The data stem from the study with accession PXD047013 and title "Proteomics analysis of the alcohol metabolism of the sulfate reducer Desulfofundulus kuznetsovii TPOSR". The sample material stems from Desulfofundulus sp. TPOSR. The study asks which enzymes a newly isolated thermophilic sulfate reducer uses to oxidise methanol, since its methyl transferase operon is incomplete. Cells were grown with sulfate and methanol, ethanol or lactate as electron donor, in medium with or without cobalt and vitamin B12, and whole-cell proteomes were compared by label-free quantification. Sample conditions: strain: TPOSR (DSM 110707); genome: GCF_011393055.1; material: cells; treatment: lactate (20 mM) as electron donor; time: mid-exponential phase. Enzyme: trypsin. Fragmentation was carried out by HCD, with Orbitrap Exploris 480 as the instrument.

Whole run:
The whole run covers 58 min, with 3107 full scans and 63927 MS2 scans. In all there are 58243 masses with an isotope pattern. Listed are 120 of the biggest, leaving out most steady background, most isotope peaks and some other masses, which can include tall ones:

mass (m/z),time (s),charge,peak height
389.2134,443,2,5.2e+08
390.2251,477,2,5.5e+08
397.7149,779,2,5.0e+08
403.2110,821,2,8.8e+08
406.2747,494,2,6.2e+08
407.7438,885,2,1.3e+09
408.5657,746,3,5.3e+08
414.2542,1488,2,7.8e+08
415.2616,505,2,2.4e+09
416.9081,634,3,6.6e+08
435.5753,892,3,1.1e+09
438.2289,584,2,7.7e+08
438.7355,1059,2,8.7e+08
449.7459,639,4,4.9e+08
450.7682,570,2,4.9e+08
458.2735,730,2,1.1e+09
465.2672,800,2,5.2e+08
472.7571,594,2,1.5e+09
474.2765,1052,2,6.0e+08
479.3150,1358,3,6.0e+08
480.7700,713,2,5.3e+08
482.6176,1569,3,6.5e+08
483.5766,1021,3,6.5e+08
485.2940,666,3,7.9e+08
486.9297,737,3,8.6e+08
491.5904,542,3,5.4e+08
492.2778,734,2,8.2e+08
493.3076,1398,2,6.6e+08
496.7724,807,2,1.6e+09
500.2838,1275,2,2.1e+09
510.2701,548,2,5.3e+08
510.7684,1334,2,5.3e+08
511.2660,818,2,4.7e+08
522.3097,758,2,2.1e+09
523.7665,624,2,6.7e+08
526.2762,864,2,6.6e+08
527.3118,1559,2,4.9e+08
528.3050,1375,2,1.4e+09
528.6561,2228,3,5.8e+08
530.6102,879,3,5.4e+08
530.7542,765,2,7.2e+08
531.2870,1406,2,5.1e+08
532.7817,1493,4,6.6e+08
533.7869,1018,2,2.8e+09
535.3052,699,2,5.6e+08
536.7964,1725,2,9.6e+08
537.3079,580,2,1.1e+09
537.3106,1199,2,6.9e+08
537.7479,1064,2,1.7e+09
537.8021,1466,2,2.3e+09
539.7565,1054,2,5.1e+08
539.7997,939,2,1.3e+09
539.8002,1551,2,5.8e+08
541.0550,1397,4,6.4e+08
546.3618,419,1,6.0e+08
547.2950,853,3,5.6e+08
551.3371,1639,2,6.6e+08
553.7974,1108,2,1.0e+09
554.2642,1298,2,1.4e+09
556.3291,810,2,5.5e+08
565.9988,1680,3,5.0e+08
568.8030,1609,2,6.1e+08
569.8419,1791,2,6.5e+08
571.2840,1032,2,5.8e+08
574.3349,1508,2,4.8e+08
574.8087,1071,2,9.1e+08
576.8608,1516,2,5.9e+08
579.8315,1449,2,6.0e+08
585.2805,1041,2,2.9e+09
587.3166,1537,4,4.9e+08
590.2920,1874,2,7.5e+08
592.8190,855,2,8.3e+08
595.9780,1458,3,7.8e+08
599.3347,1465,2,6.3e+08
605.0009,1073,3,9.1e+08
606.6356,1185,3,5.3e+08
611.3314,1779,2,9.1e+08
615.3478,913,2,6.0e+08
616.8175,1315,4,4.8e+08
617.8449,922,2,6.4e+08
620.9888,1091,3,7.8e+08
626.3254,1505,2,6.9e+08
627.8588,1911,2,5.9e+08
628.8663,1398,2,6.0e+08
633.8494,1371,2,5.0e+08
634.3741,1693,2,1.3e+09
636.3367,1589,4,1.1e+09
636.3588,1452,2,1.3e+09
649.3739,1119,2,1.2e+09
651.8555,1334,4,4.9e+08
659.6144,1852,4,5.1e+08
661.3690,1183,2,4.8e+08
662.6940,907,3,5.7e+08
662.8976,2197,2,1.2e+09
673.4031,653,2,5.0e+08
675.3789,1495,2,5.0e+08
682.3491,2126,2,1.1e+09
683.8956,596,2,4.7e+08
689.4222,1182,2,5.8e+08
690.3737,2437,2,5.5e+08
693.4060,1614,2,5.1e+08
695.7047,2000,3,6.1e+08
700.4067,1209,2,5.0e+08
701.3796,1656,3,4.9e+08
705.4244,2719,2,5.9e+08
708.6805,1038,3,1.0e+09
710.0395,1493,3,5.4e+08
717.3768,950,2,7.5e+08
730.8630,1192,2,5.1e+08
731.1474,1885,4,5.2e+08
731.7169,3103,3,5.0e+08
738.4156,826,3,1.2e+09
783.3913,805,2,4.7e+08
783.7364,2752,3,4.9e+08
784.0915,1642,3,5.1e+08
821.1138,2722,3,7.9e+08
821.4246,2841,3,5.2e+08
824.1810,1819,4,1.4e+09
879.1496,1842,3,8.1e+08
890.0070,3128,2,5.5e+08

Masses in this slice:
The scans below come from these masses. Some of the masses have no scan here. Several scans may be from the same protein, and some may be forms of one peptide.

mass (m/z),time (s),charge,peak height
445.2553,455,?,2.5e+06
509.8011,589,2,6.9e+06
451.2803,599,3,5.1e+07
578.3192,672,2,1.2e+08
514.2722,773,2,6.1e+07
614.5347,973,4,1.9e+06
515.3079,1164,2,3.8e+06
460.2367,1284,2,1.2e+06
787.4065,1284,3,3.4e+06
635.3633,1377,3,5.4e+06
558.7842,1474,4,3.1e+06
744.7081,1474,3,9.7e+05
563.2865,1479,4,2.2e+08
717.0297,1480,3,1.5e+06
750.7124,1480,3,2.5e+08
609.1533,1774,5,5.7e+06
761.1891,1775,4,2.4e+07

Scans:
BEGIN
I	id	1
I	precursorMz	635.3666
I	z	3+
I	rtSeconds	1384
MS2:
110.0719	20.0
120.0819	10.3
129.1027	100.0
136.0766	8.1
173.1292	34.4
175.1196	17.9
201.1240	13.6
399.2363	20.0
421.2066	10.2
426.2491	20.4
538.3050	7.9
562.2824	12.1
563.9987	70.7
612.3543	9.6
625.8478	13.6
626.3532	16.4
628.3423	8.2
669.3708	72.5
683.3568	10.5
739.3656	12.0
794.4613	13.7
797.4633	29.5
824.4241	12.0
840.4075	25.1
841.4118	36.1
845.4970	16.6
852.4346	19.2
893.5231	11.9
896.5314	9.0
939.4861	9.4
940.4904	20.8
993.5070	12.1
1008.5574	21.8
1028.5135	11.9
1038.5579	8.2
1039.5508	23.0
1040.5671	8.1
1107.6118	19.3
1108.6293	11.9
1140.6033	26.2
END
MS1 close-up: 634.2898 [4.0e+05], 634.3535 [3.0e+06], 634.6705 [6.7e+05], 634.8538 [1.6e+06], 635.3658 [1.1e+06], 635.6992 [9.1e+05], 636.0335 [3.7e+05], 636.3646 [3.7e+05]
Matched peaks:
y1+: 175.1196
y8++: 399.2363
y4+: 426.2491
y16+++: 563.9987
y6+: 612.3543
y7+: 669.3708
y8+: 797.4633
b7+: 824.4241
y16++: 845.4970
y9+: 896.5314
b9+: 1008.5574
b10+: 1107.6118
Top hit: VDPERNLLAVKGSVPGPR (high)
Source protein: Large ribosomal subunit protein uL3 (rplC, A0A1M6G7L0, Desulfofundulus thermosubterraneus)

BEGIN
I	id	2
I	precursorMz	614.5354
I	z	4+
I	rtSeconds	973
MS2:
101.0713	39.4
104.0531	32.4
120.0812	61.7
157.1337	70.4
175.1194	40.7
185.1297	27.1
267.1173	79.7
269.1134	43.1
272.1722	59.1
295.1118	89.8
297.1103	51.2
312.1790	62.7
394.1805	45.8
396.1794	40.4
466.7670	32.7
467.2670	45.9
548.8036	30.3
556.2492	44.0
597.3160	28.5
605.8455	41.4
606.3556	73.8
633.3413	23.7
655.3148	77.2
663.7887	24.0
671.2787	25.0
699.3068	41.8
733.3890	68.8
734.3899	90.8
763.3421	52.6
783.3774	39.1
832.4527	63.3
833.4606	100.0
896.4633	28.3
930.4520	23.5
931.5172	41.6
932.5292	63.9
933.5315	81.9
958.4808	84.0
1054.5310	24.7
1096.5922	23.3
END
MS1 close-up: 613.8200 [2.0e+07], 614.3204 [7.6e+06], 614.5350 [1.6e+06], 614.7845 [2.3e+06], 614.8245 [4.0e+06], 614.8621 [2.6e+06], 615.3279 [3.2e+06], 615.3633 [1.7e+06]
Matched peaks: none made
Top hit: no peptide assigned

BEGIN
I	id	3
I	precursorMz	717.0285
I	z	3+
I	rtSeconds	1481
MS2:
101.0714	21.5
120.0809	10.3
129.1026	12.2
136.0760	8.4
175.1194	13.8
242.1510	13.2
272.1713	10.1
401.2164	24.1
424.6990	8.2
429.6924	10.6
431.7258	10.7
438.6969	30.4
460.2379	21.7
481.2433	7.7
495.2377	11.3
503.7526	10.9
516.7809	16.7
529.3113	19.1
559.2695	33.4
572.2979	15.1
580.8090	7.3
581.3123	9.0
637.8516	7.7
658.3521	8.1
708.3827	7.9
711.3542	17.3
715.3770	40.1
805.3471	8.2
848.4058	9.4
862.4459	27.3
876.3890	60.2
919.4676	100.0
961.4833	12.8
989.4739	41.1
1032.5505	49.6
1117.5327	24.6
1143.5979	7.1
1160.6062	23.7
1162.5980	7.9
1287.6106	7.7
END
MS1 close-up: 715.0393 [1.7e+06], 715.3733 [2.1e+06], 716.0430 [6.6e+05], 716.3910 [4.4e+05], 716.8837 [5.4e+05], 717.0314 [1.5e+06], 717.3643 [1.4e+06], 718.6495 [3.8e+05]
Matched peaks:
immonium Q: 101.0714
immonium F: 120.0809
immonium Y: 136.0760
y1+: 175.1194
IQ internal: 242.1510
y3+: 401.2164
b8-H2O++: 429.6924
y7++: 431.7258
b8++: 438.6969
y8++: 460.2379
b9++: 495.2377
y9++: 516.7809
y4+: 529.3113
b10++: 559.2695
y10-NH3++: 572.2979
y10++: 580.8090
y10++ isotope: 581.3123
y5+: 658.3521
precursor-NH3+++: 711.3542
y6+: 715.3770
b7+: 805.3471
y7+: 862.4459
b8+: 876.3890
y8+: 919.4676
a9+: 961.4833
b9+: 989.4739
y9+: 1032.5505
b10+: 1117.5327
y10+: 1160.6062
Top hit: PERDGYSAIQLGFGEKPER (very high)
Source protein: Large ribosomal subunit protein uL3 (rplC, A0A1M6G7L0, Desulfofundulus thermosubterraneus)

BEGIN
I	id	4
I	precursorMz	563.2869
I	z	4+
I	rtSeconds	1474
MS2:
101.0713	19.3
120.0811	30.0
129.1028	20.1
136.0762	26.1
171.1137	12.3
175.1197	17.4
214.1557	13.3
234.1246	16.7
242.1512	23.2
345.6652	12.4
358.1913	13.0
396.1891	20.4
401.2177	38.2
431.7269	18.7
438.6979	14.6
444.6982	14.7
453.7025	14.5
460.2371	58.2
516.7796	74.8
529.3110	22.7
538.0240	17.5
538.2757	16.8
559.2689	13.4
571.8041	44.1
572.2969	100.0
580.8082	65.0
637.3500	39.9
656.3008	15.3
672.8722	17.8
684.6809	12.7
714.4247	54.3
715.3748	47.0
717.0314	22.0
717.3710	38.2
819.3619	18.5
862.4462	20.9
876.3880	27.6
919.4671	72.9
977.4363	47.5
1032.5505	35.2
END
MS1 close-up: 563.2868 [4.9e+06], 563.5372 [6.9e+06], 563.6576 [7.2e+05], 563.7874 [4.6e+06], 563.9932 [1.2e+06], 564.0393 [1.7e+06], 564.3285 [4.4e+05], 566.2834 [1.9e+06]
Compared with scan 3, this peptide measures about 101.05 Da heavier. The two peak together, so the shorter may have broken off the longer in the ion source. The peaks in common include that scan's y6+, y7+, y7++, y8+, y8++, y9+, y9++ and y10++. Shifted by that mass: that scan's b8+ to 977.4363 (b9+ here).
Matched peaks:
immonium Q: 101.0713
immonium F: 120.0811
immonium Y: 136.0762
a2+: 171.1137
y1+: 175.1197
IQ-CO internal: 214.1557
IQ internal: 242.1512
y6++: 358.1913
y3+: 401.2177
y7++: 431.7269
b8-H2O++: 444.6982
b8++: 453.7025
y8++: 460.2371
y9++: 516.7796
y4+: 529.3110
y19++++: 538.0240
y19++++ isotope: 538.2757
y10-H2O++: 571.8041
y10-NH3++: 572.2969
y10++: 580.8082
y11++: 637.3500
b6+: 656.3008
y12++: 672.8722
y18+++: 684.6809
y6+: 715.3748
y19+++: 717.0314
y19+++ isotope: 717.3710
b7+: 819.3619
y7+: 862.4462
y8+: 919.4671
b9+: 977.4363
y9+: 1032.5505
Top hit: TPERDGYSAIQLGFGEKPER (very high)
Source protein: Large ribosomal subunit protein uL3 (rplC, A0A1M6G7L0, Desulfofundulus thermosubterraneus)

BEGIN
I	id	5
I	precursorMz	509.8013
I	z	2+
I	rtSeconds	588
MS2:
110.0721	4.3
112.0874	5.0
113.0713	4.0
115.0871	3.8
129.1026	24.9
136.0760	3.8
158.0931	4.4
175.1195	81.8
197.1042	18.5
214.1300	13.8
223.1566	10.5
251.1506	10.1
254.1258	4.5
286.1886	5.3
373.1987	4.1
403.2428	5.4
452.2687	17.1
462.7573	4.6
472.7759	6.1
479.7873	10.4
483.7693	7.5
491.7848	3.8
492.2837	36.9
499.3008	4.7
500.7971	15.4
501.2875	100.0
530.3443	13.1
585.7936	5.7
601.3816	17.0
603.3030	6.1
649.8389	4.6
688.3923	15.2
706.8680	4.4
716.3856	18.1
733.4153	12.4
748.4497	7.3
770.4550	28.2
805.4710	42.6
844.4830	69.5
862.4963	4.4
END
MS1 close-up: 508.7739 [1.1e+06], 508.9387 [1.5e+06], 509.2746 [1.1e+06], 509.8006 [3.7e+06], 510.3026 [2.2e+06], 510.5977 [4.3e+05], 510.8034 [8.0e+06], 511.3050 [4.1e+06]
Matched peaks:
immonium R-NH3: 112.0874
y1-NH3+: 158.0931
y1+: 175.1195
b2-NH3+: 197.1042
b2+: 214.1300
b3-NH3+: 254.1258
y2-NH3+: 286.1886
y8++: 403.2428
y9-NH3++: 472.7759
precursor-H2O++: 500.7971
precursor-NH3++: 501.2875
y5+: 530.3443
y6+: 601.3816
b7+: 603.3030
a8+: 688.3923
b8+: 716.3856
y7+: 748.4497
y8+: 805.4710
b9+: 844.4830
Top hit: GRGFAGGIKR (very high)
Source protein: Large ribosomal subunit protein uL3 (rplC, A0A1M6G7L0, Desulfofundulus thermosubterraneus)

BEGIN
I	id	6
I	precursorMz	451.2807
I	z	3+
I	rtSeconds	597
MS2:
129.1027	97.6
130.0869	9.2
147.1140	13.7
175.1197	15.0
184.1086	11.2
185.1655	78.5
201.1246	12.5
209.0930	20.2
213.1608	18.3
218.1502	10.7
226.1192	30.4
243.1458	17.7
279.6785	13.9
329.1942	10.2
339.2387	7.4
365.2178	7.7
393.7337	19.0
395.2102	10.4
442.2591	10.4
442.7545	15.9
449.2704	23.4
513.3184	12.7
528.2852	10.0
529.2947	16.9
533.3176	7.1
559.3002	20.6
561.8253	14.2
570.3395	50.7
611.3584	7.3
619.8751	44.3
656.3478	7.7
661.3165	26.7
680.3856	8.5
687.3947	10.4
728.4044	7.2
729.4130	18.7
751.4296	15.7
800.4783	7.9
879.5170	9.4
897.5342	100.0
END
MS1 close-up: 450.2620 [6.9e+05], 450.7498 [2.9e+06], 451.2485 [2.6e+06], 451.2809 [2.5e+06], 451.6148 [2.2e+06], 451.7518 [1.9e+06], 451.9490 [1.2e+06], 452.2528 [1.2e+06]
Matched peaks:
y1-H2O+: 129.1027
y1-NH3+: 130.0869
y1+: 147.1140
a2+: 185.1655
y2-NH3+: 201.1246
b2+: 213.1608
y2+: 218.1502
NK internal: 243.1458
KPL internal: 339.2387
y3+: 365.2178
y8++: 449.2704
y9++: 513.3184
PLKGH internal: 533.3176
y5+: 559.3002
y10-NH3++: 561.8253
y10++: 570.3395
y11-NH3++: 611.3584
y11++: 619.8751
PLKGHF internal: 680.3856
y6+: 687.3947
y7+: 800.4783
y8+: 897.5342
Top hit: LVNKPLKGHFAK (very high)
Source protein: Large ribosomal subunit protein uL3 (rplC, A0A1M6G7L0, Desulfofundulus thermosubterraneus)

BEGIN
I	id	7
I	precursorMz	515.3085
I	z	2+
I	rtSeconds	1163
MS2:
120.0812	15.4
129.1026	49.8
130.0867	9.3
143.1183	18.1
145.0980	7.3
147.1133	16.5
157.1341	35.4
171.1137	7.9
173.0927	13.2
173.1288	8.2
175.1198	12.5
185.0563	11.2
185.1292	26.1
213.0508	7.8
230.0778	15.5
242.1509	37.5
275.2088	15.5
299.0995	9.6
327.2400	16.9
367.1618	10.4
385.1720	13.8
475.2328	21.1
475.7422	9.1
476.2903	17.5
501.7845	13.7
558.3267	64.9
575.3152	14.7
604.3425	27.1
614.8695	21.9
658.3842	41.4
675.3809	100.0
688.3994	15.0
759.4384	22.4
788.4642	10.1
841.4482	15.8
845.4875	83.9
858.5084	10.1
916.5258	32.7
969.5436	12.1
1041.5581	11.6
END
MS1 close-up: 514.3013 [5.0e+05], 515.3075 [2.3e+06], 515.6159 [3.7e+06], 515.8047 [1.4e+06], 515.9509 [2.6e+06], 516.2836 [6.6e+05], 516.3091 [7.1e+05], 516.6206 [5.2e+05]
Matched peaks:
GI-CO internal: 143.1183
a2+: 157.1341
GI internal: 171.1137
y1+: 175.1198
b2+: 185.1292
b3+: 242.1509
y5+: 604.3425
y6+: 675.3809
y7+: 788.4642
y8+: 845.4875
y9+: 916.5258
Top hit: LAGIAQSTLR (very high)
Source protein: Helix-turn-helix domain-containing protein (GFC01_15400, A0A6N7IVM0, Desulfofundulus thermobenzoicus)

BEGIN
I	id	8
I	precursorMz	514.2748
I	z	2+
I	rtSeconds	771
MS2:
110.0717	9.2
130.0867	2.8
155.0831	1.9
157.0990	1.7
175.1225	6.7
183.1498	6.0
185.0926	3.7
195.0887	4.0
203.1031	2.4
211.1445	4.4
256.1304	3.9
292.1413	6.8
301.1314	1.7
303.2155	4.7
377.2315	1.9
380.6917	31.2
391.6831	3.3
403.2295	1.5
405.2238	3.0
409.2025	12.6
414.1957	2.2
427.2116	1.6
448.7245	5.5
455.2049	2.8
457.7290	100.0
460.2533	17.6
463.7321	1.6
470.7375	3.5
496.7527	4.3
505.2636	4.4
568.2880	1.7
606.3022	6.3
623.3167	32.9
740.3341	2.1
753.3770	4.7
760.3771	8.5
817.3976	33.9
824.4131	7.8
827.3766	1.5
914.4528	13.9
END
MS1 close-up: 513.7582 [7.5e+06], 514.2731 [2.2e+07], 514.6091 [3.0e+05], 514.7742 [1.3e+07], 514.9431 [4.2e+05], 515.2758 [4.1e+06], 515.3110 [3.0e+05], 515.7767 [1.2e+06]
Matched peaks:
immonium H: 110.0717
PG internal: 155.0831
GV internal: 157.0990
a2+: 183.1498
GH internal: 195.0887
b2+: 211.1445
PGH internal: 292.1413
HY internal: 301.1314
a4+: 377.2315
y6++: 380.6917
y3+: 403.2295
b4+: 405.2238
y7++: 409.2025
b8++: 427.2116
y8-H2O++: 448.7245
PGHY internal: 455.2049
y8++: 457.7290
y4+: 460.2533
precursor-H2O++: 505.2636
b5+: 568.2880
y5+: 623.3167
y6+: 760.3771
y7+: 817.3976
y8+: 914.4528
Top hit: LPGHYGVER (high)
Source protein: Large ribosomal subunit protein uL3 (rplC, A0A1M6G7L0, Desulfofundulus thermosubterraneus)

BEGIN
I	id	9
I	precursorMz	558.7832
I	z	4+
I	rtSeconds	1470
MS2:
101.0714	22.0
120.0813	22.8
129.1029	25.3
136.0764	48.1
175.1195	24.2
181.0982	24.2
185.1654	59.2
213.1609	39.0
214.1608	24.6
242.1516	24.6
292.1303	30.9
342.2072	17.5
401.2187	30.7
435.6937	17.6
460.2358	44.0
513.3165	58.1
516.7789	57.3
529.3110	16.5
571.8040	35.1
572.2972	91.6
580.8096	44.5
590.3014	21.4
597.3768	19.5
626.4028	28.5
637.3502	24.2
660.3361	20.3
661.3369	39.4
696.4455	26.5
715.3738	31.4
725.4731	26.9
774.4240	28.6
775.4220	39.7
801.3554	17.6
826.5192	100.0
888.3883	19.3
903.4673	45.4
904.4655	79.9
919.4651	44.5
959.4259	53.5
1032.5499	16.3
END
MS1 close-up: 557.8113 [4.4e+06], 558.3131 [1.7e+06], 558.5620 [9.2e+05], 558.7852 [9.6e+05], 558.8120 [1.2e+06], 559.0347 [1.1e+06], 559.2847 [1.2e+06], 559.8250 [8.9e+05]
Relative to scan 4, this peptide measures about 18.01 Da lighter. The peaks in common include scan 4's y4+, y6+, y8+, y8++, y9+, y9++, y10++ and y11++. Shifted by that mass: that scan's b7+ to 801.3554, b9+ to 959.4259.
Matched peaks:
immonium Q: 101.0714
immonium F: 120.0813
immonium Y: 136.0764
y1+: 175.1195
b2+: 181.0982
IQ internal: 242.1516
b3-H2O+: 292.1303
y3+: 401.2187
b8-H2O++: 435.6937
y8++: 460.2358
y9++: 516.7789
y4+: 529.3110
y10-H2O++: 571.8040
y10-NH3++: 572.2972
y10++: 580.8096
y11++: 637.3502
y6+: 715.3738
b7+: 801.3554
b8+: 888.3883
y8+: 919.4651
b9+: 959.4259
y9+: 1032.5499
Top hit: T[Dehydrated]PERDGYSAIQLGFGEKPER (moderate); else TPERD[Dehydrated]GYSAIQLGFGEKPER (very low); else TPE[Dehydrated]RDGYSAIQLGFGEKPER (very low)
These differ only in where the modification sits.
Source protein: Large ribosomal subunit protein uL3 (rplC, A0A1M6G7L0, Desulfofundulus thermosubterraneus)

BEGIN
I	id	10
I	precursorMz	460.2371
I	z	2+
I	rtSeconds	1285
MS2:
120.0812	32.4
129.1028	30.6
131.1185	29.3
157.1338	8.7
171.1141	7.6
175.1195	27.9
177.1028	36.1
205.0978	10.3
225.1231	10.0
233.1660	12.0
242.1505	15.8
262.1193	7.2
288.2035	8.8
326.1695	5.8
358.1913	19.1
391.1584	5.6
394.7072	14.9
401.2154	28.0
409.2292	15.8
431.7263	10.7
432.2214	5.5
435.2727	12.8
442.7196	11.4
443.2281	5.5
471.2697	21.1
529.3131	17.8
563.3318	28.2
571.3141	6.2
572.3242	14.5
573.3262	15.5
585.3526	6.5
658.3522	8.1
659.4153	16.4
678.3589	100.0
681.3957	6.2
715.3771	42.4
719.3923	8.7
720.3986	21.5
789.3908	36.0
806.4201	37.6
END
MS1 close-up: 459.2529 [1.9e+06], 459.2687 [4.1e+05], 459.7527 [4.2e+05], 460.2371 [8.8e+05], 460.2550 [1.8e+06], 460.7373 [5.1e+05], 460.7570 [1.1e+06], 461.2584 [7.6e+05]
Compared with scan 3, the neutral mass is about 1229.60 Da lighter. Recurring here: that scan's y1+, y3+, y4+, y5+, y6+ and y7++.
Matched peaks:
immonium F: 120.0812
y1+: 175.1195
a2+: 177.1028
b2+: 205.0978
b3+: 262.1193
y6++: 358.1913
b4+: 391.1584
y3+: 401.2154
y7++: 431.7263
y4+: 529.3131
y5+: 658.3522
y6+: 715.3771
Top hit: GFGEKPER (very high)
Source protein: Large ribosomal subunit protein uL3 (rplC, A0A1M6G7L0, Desulfofundulus thermosubterraneus)

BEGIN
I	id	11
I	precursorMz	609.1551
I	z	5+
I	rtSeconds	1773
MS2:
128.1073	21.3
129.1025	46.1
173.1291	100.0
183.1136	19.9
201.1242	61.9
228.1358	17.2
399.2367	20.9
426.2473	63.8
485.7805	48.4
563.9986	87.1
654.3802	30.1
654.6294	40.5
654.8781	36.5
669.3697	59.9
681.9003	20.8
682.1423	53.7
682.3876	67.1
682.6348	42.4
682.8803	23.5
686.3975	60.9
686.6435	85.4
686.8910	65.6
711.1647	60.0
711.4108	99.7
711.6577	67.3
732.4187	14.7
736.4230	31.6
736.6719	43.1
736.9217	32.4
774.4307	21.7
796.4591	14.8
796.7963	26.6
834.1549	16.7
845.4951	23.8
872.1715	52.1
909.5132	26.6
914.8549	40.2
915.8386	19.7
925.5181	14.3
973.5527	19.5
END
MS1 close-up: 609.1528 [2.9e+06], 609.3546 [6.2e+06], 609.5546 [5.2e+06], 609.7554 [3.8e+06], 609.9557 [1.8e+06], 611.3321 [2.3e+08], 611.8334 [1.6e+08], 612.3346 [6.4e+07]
Against scan 1, the neutral mass is about 1137.66 Da heavier. Shared peaks include scan 1's y4+, y7+, y8++, y16++ and y16+++.
Matched peaks:
a2+: 173.1291
b2-H2O+: 183.1136
b2+: 201.1242
y8++: 399.2367
y4+: 426.2473
y16+++: 563.9986
y7+: 669.3697
y22+++: 796.4591
y22+++ isotope: 796.7963
y23+++: 834.1549
y16++: 845.4951
y24+++: 872.1715
y25+++: 914.8549
Top hit: VTVQNLEVVRVDPERNLLAVKGSVPGPR (high)
Source protein: Large ribosomal subunit protein uL3 (rplC, A0A1M6G7L0, Desulfofundulus thermosubterraneus)

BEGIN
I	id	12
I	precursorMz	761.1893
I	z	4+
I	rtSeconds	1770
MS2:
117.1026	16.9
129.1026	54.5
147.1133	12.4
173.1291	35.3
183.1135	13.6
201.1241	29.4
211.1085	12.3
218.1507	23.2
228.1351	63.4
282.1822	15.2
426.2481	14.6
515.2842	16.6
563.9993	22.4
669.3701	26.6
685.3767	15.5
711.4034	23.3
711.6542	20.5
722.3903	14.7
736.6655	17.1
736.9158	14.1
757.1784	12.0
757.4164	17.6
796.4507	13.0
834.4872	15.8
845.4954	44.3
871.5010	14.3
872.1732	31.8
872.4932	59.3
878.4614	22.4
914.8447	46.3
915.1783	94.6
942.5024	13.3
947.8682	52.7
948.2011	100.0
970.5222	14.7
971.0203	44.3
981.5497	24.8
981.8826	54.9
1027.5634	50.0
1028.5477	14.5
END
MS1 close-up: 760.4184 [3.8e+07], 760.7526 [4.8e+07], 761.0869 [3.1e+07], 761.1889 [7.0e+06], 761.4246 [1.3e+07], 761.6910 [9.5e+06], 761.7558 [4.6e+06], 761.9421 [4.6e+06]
The same neutral mass as scan 11, at another charge and at about the same time. Recurring here: that scan's b2+, y4+, y7+, y16++, y16+++, y22+++, y24+++ and y25+++.
Matched peaks:
a2+: 173.1291
b2-H2O+: 183.1135
b2+: 201.1241
b3-H2O+: 282.1822
y4+: 426.2481
y16+++: 563.9993
y7+: 669.3701
y22+++: 796.4507
y16++: 845.4954
y24+++: 872.1732
y25+++: 914.8447
y25+++ isotope: 915.1783
y26+++: 947.8682
y26+++ isotope: 948.2011
b17++: 981.5497
Top hit: VTVQNLEVVRVDPERNLLAVKGSVPGPR (high)
Source protein: Large ribosomal subunit protein uL3 (rplC, A0A1M6G7L0, Desulfofundulus thermosubterraneus)

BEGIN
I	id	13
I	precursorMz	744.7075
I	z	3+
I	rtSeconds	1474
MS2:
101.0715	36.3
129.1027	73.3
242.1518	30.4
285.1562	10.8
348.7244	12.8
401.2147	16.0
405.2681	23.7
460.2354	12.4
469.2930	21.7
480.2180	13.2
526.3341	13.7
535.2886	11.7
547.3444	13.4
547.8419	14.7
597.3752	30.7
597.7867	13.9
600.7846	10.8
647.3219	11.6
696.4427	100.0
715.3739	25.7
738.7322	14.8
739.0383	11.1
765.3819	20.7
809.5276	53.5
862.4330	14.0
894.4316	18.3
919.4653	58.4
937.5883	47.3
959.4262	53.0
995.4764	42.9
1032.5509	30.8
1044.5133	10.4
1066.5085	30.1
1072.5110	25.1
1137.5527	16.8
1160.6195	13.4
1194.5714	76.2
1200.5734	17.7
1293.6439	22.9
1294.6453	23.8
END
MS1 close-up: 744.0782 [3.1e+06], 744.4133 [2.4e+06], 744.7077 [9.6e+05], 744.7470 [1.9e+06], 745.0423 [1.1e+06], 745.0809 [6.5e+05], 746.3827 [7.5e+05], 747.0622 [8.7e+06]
Matched peaks:
immonium Q: 101.0715
y3+: 401.2147
y8++: 460.2354
b9++: 480.2180
b11++: 600.7846
y6+: 715.3739
precursor-NH3+++: 739.0383
y7+: 862.4330
y8+: 919.4653
b9+: 959.4262
y9+: 1032.5509
a10+: 1044.5133
b10+: 1072.5110
y10+: 1160.6195
b11+: 1200.5734
Top hit: T[Dehydrated]PERDGYSAIQLGFGEKPER (very low); else TPERD[Dehydrated]GYSAIQLGFGEKPER (very low); else TPERDGYS[Dehydrated]AIQLGFGEKPER (very low); else TPE[Dehydrated]RDGYSAIQLGFGEKPER (very low)
These differ only in where the modification sits.
Source protein: Large ribosomal subunit protein uL3 (rplC, A0A1M6G7L0, Desulfofundulus thermosubterraneus), if the peptide is right

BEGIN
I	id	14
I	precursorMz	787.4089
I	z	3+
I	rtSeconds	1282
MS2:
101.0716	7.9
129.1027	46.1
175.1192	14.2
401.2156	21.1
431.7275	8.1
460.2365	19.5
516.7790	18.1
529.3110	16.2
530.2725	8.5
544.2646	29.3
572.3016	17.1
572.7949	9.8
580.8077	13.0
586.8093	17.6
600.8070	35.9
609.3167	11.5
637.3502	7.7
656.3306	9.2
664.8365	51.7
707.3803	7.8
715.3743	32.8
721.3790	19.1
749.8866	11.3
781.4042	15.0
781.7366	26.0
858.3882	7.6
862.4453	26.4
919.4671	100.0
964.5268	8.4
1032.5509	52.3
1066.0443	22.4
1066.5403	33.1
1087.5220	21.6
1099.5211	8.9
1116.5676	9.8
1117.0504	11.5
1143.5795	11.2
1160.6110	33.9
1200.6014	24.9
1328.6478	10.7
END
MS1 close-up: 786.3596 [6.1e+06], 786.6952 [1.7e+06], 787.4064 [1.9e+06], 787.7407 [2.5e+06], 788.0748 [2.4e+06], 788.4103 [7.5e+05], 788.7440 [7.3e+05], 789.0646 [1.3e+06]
Relative to scan 4, this peptide measures about 110.09 Da heavier. The peaks in common include scan 4's y7+, y7++, y8+, y8++, y9+, y9++, y10++ and y11++. Shifted by that mass: that scan's b9+ to 1087.5220 (b10+ here).
Matched peaks:
immonium Q: 101.0716
y1+: 175.1192
y3+: 401.2156
y7++: 431.7275
y8++: 460.2365
y9++: 516.7790
y4+: 529.3110
b10++: 544.2646
y10++: 580.8077
b11++: 600.8070
y11++: 637.3502
b12++: 664.8365
y13++: 707.3803
y6+: 715.3743
b13++: 721.3790
b14++: 749.8866
precursor-H2O+++: 781.4042
precursor-NH3+++: 781.7366
y7+: 862.4453
y8+: 919.4671
y9+: 1032.5509
y19++: 1066.0443
y19++ isotope: 1066.5403
b10+: 1087.5220
y20++: 1116.5676
y10-NH3+: 1143.5795
y10+: 1160.6110
b11+: 1200.6014
Top hit: KTPERDGYS[Dehydrated]AIQLGFGEKPER (moderate); else KTPERD[Dehydrated]GYSAIQLGFGEKPER (very low)
These differ only in where the modification sits.
Source protein: Large ribosomal subunit protein uL3 (rplC, A0A1M6G7L0, Desulfofundulus thermosubterraneus), if the peptide is right

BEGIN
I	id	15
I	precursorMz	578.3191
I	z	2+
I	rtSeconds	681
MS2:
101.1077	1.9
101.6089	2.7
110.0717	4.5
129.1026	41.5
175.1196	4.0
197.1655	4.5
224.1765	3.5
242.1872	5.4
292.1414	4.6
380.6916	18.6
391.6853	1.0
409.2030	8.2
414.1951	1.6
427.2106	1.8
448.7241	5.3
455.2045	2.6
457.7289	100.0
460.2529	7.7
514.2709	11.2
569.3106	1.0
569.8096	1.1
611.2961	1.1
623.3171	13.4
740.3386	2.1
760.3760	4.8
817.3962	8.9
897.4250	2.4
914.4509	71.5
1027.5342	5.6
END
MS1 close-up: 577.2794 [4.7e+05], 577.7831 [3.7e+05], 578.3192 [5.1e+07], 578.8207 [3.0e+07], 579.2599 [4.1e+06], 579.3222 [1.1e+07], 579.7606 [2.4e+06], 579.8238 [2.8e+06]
Compared with scan 8, the neutral mass is about 128.09 Da heavier. Shared peaks include that scan's y4+, y5+, y6+, y6++, y7+, y7++, y8+ and y8++.
Matched peaks:
a1+: 101.1077
immonium H: 110.0717
y1+: 175.1196
b2-H2O+: 224.1765
b2+: 242.1872
PGH internal: 292.1414
y6++: 380.6916
y7++: 409.2030
y8-H2O++: 448.7241
PGHY internal: 455.2045
y8++: 457.7289
y4+: 460.2529
y9++: 514.2709
precursor-H2O++: 569.3106
precursor-NH3++: 569.8096
PGHYGV internal: 611.2961
y5+: 623.3171
y6+: 760.3760
y7+: 817.3962
y8-NH3+: 897.4250
y8+: 914.4509
y9+: 1027.5342
Top hit: KLPGHYGVER (very high)
Source protein: Large ribosomal subunit protein uL3 (rplC, A0A1M6G7L0, Desulfofundulus thermosubterraneus)

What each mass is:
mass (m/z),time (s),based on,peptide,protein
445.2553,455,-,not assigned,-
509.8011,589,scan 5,GRGFAGGIKR,rplC
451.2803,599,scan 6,LVNKPLKGHFAK,rplC
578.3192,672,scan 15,KLPGHYGVER,rplC
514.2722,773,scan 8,LPGHYGVER,rplC
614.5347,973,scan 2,not assigned,-
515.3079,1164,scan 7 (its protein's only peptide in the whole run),LAGIAQSTLR,Helix-turn-helix domain-containing protein (A0A6N7IVM0) (rests on one peptide)
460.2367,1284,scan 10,GFGEKPER,rplC
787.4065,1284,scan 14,KTPERDGYS[Dehydrated]AIQLGFGEKPER (uncertain),"rplC, if the peptide is right"
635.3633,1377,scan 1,VDPERNLLAVKGSVPGPR,rplC
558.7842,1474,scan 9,T[Dehydrated]PERDGYSAIQLGFGEKPER (site uncertain),rplC
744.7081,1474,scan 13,T[Dehydrated]PERDGYSAIQLGFGEKPER (only a guess),"rplC, if the peptide is right"
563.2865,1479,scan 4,TPERDGYSAIQLGFGEKPER,rplC
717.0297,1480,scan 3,PERDGYSAIQLGFGEKPER,rplC
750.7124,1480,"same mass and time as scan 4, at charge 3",TPERDGYSAIQLGFGEKPER,rplC
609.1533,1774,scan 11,VTVQNLEVVRVDPERNLLAVKGSVPGPR,rplC
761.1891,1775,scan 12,VTVQNLEVVRVDPERNLLAVKGSVPGPR,rplC

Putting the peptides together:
- Scans 1, 3, 4, 5, 6, 8, 9, 10, 11, 12 and 15: 9 peptides of Large ribosomal subunit protein uL3 (rplC, A0A1M6G7L0, Desulfofundulus thermosubterraneus). These scans cover residues 40-71, 116-125 and 159-196 of its 209 residues. Scans 13 and 14 may belong here too.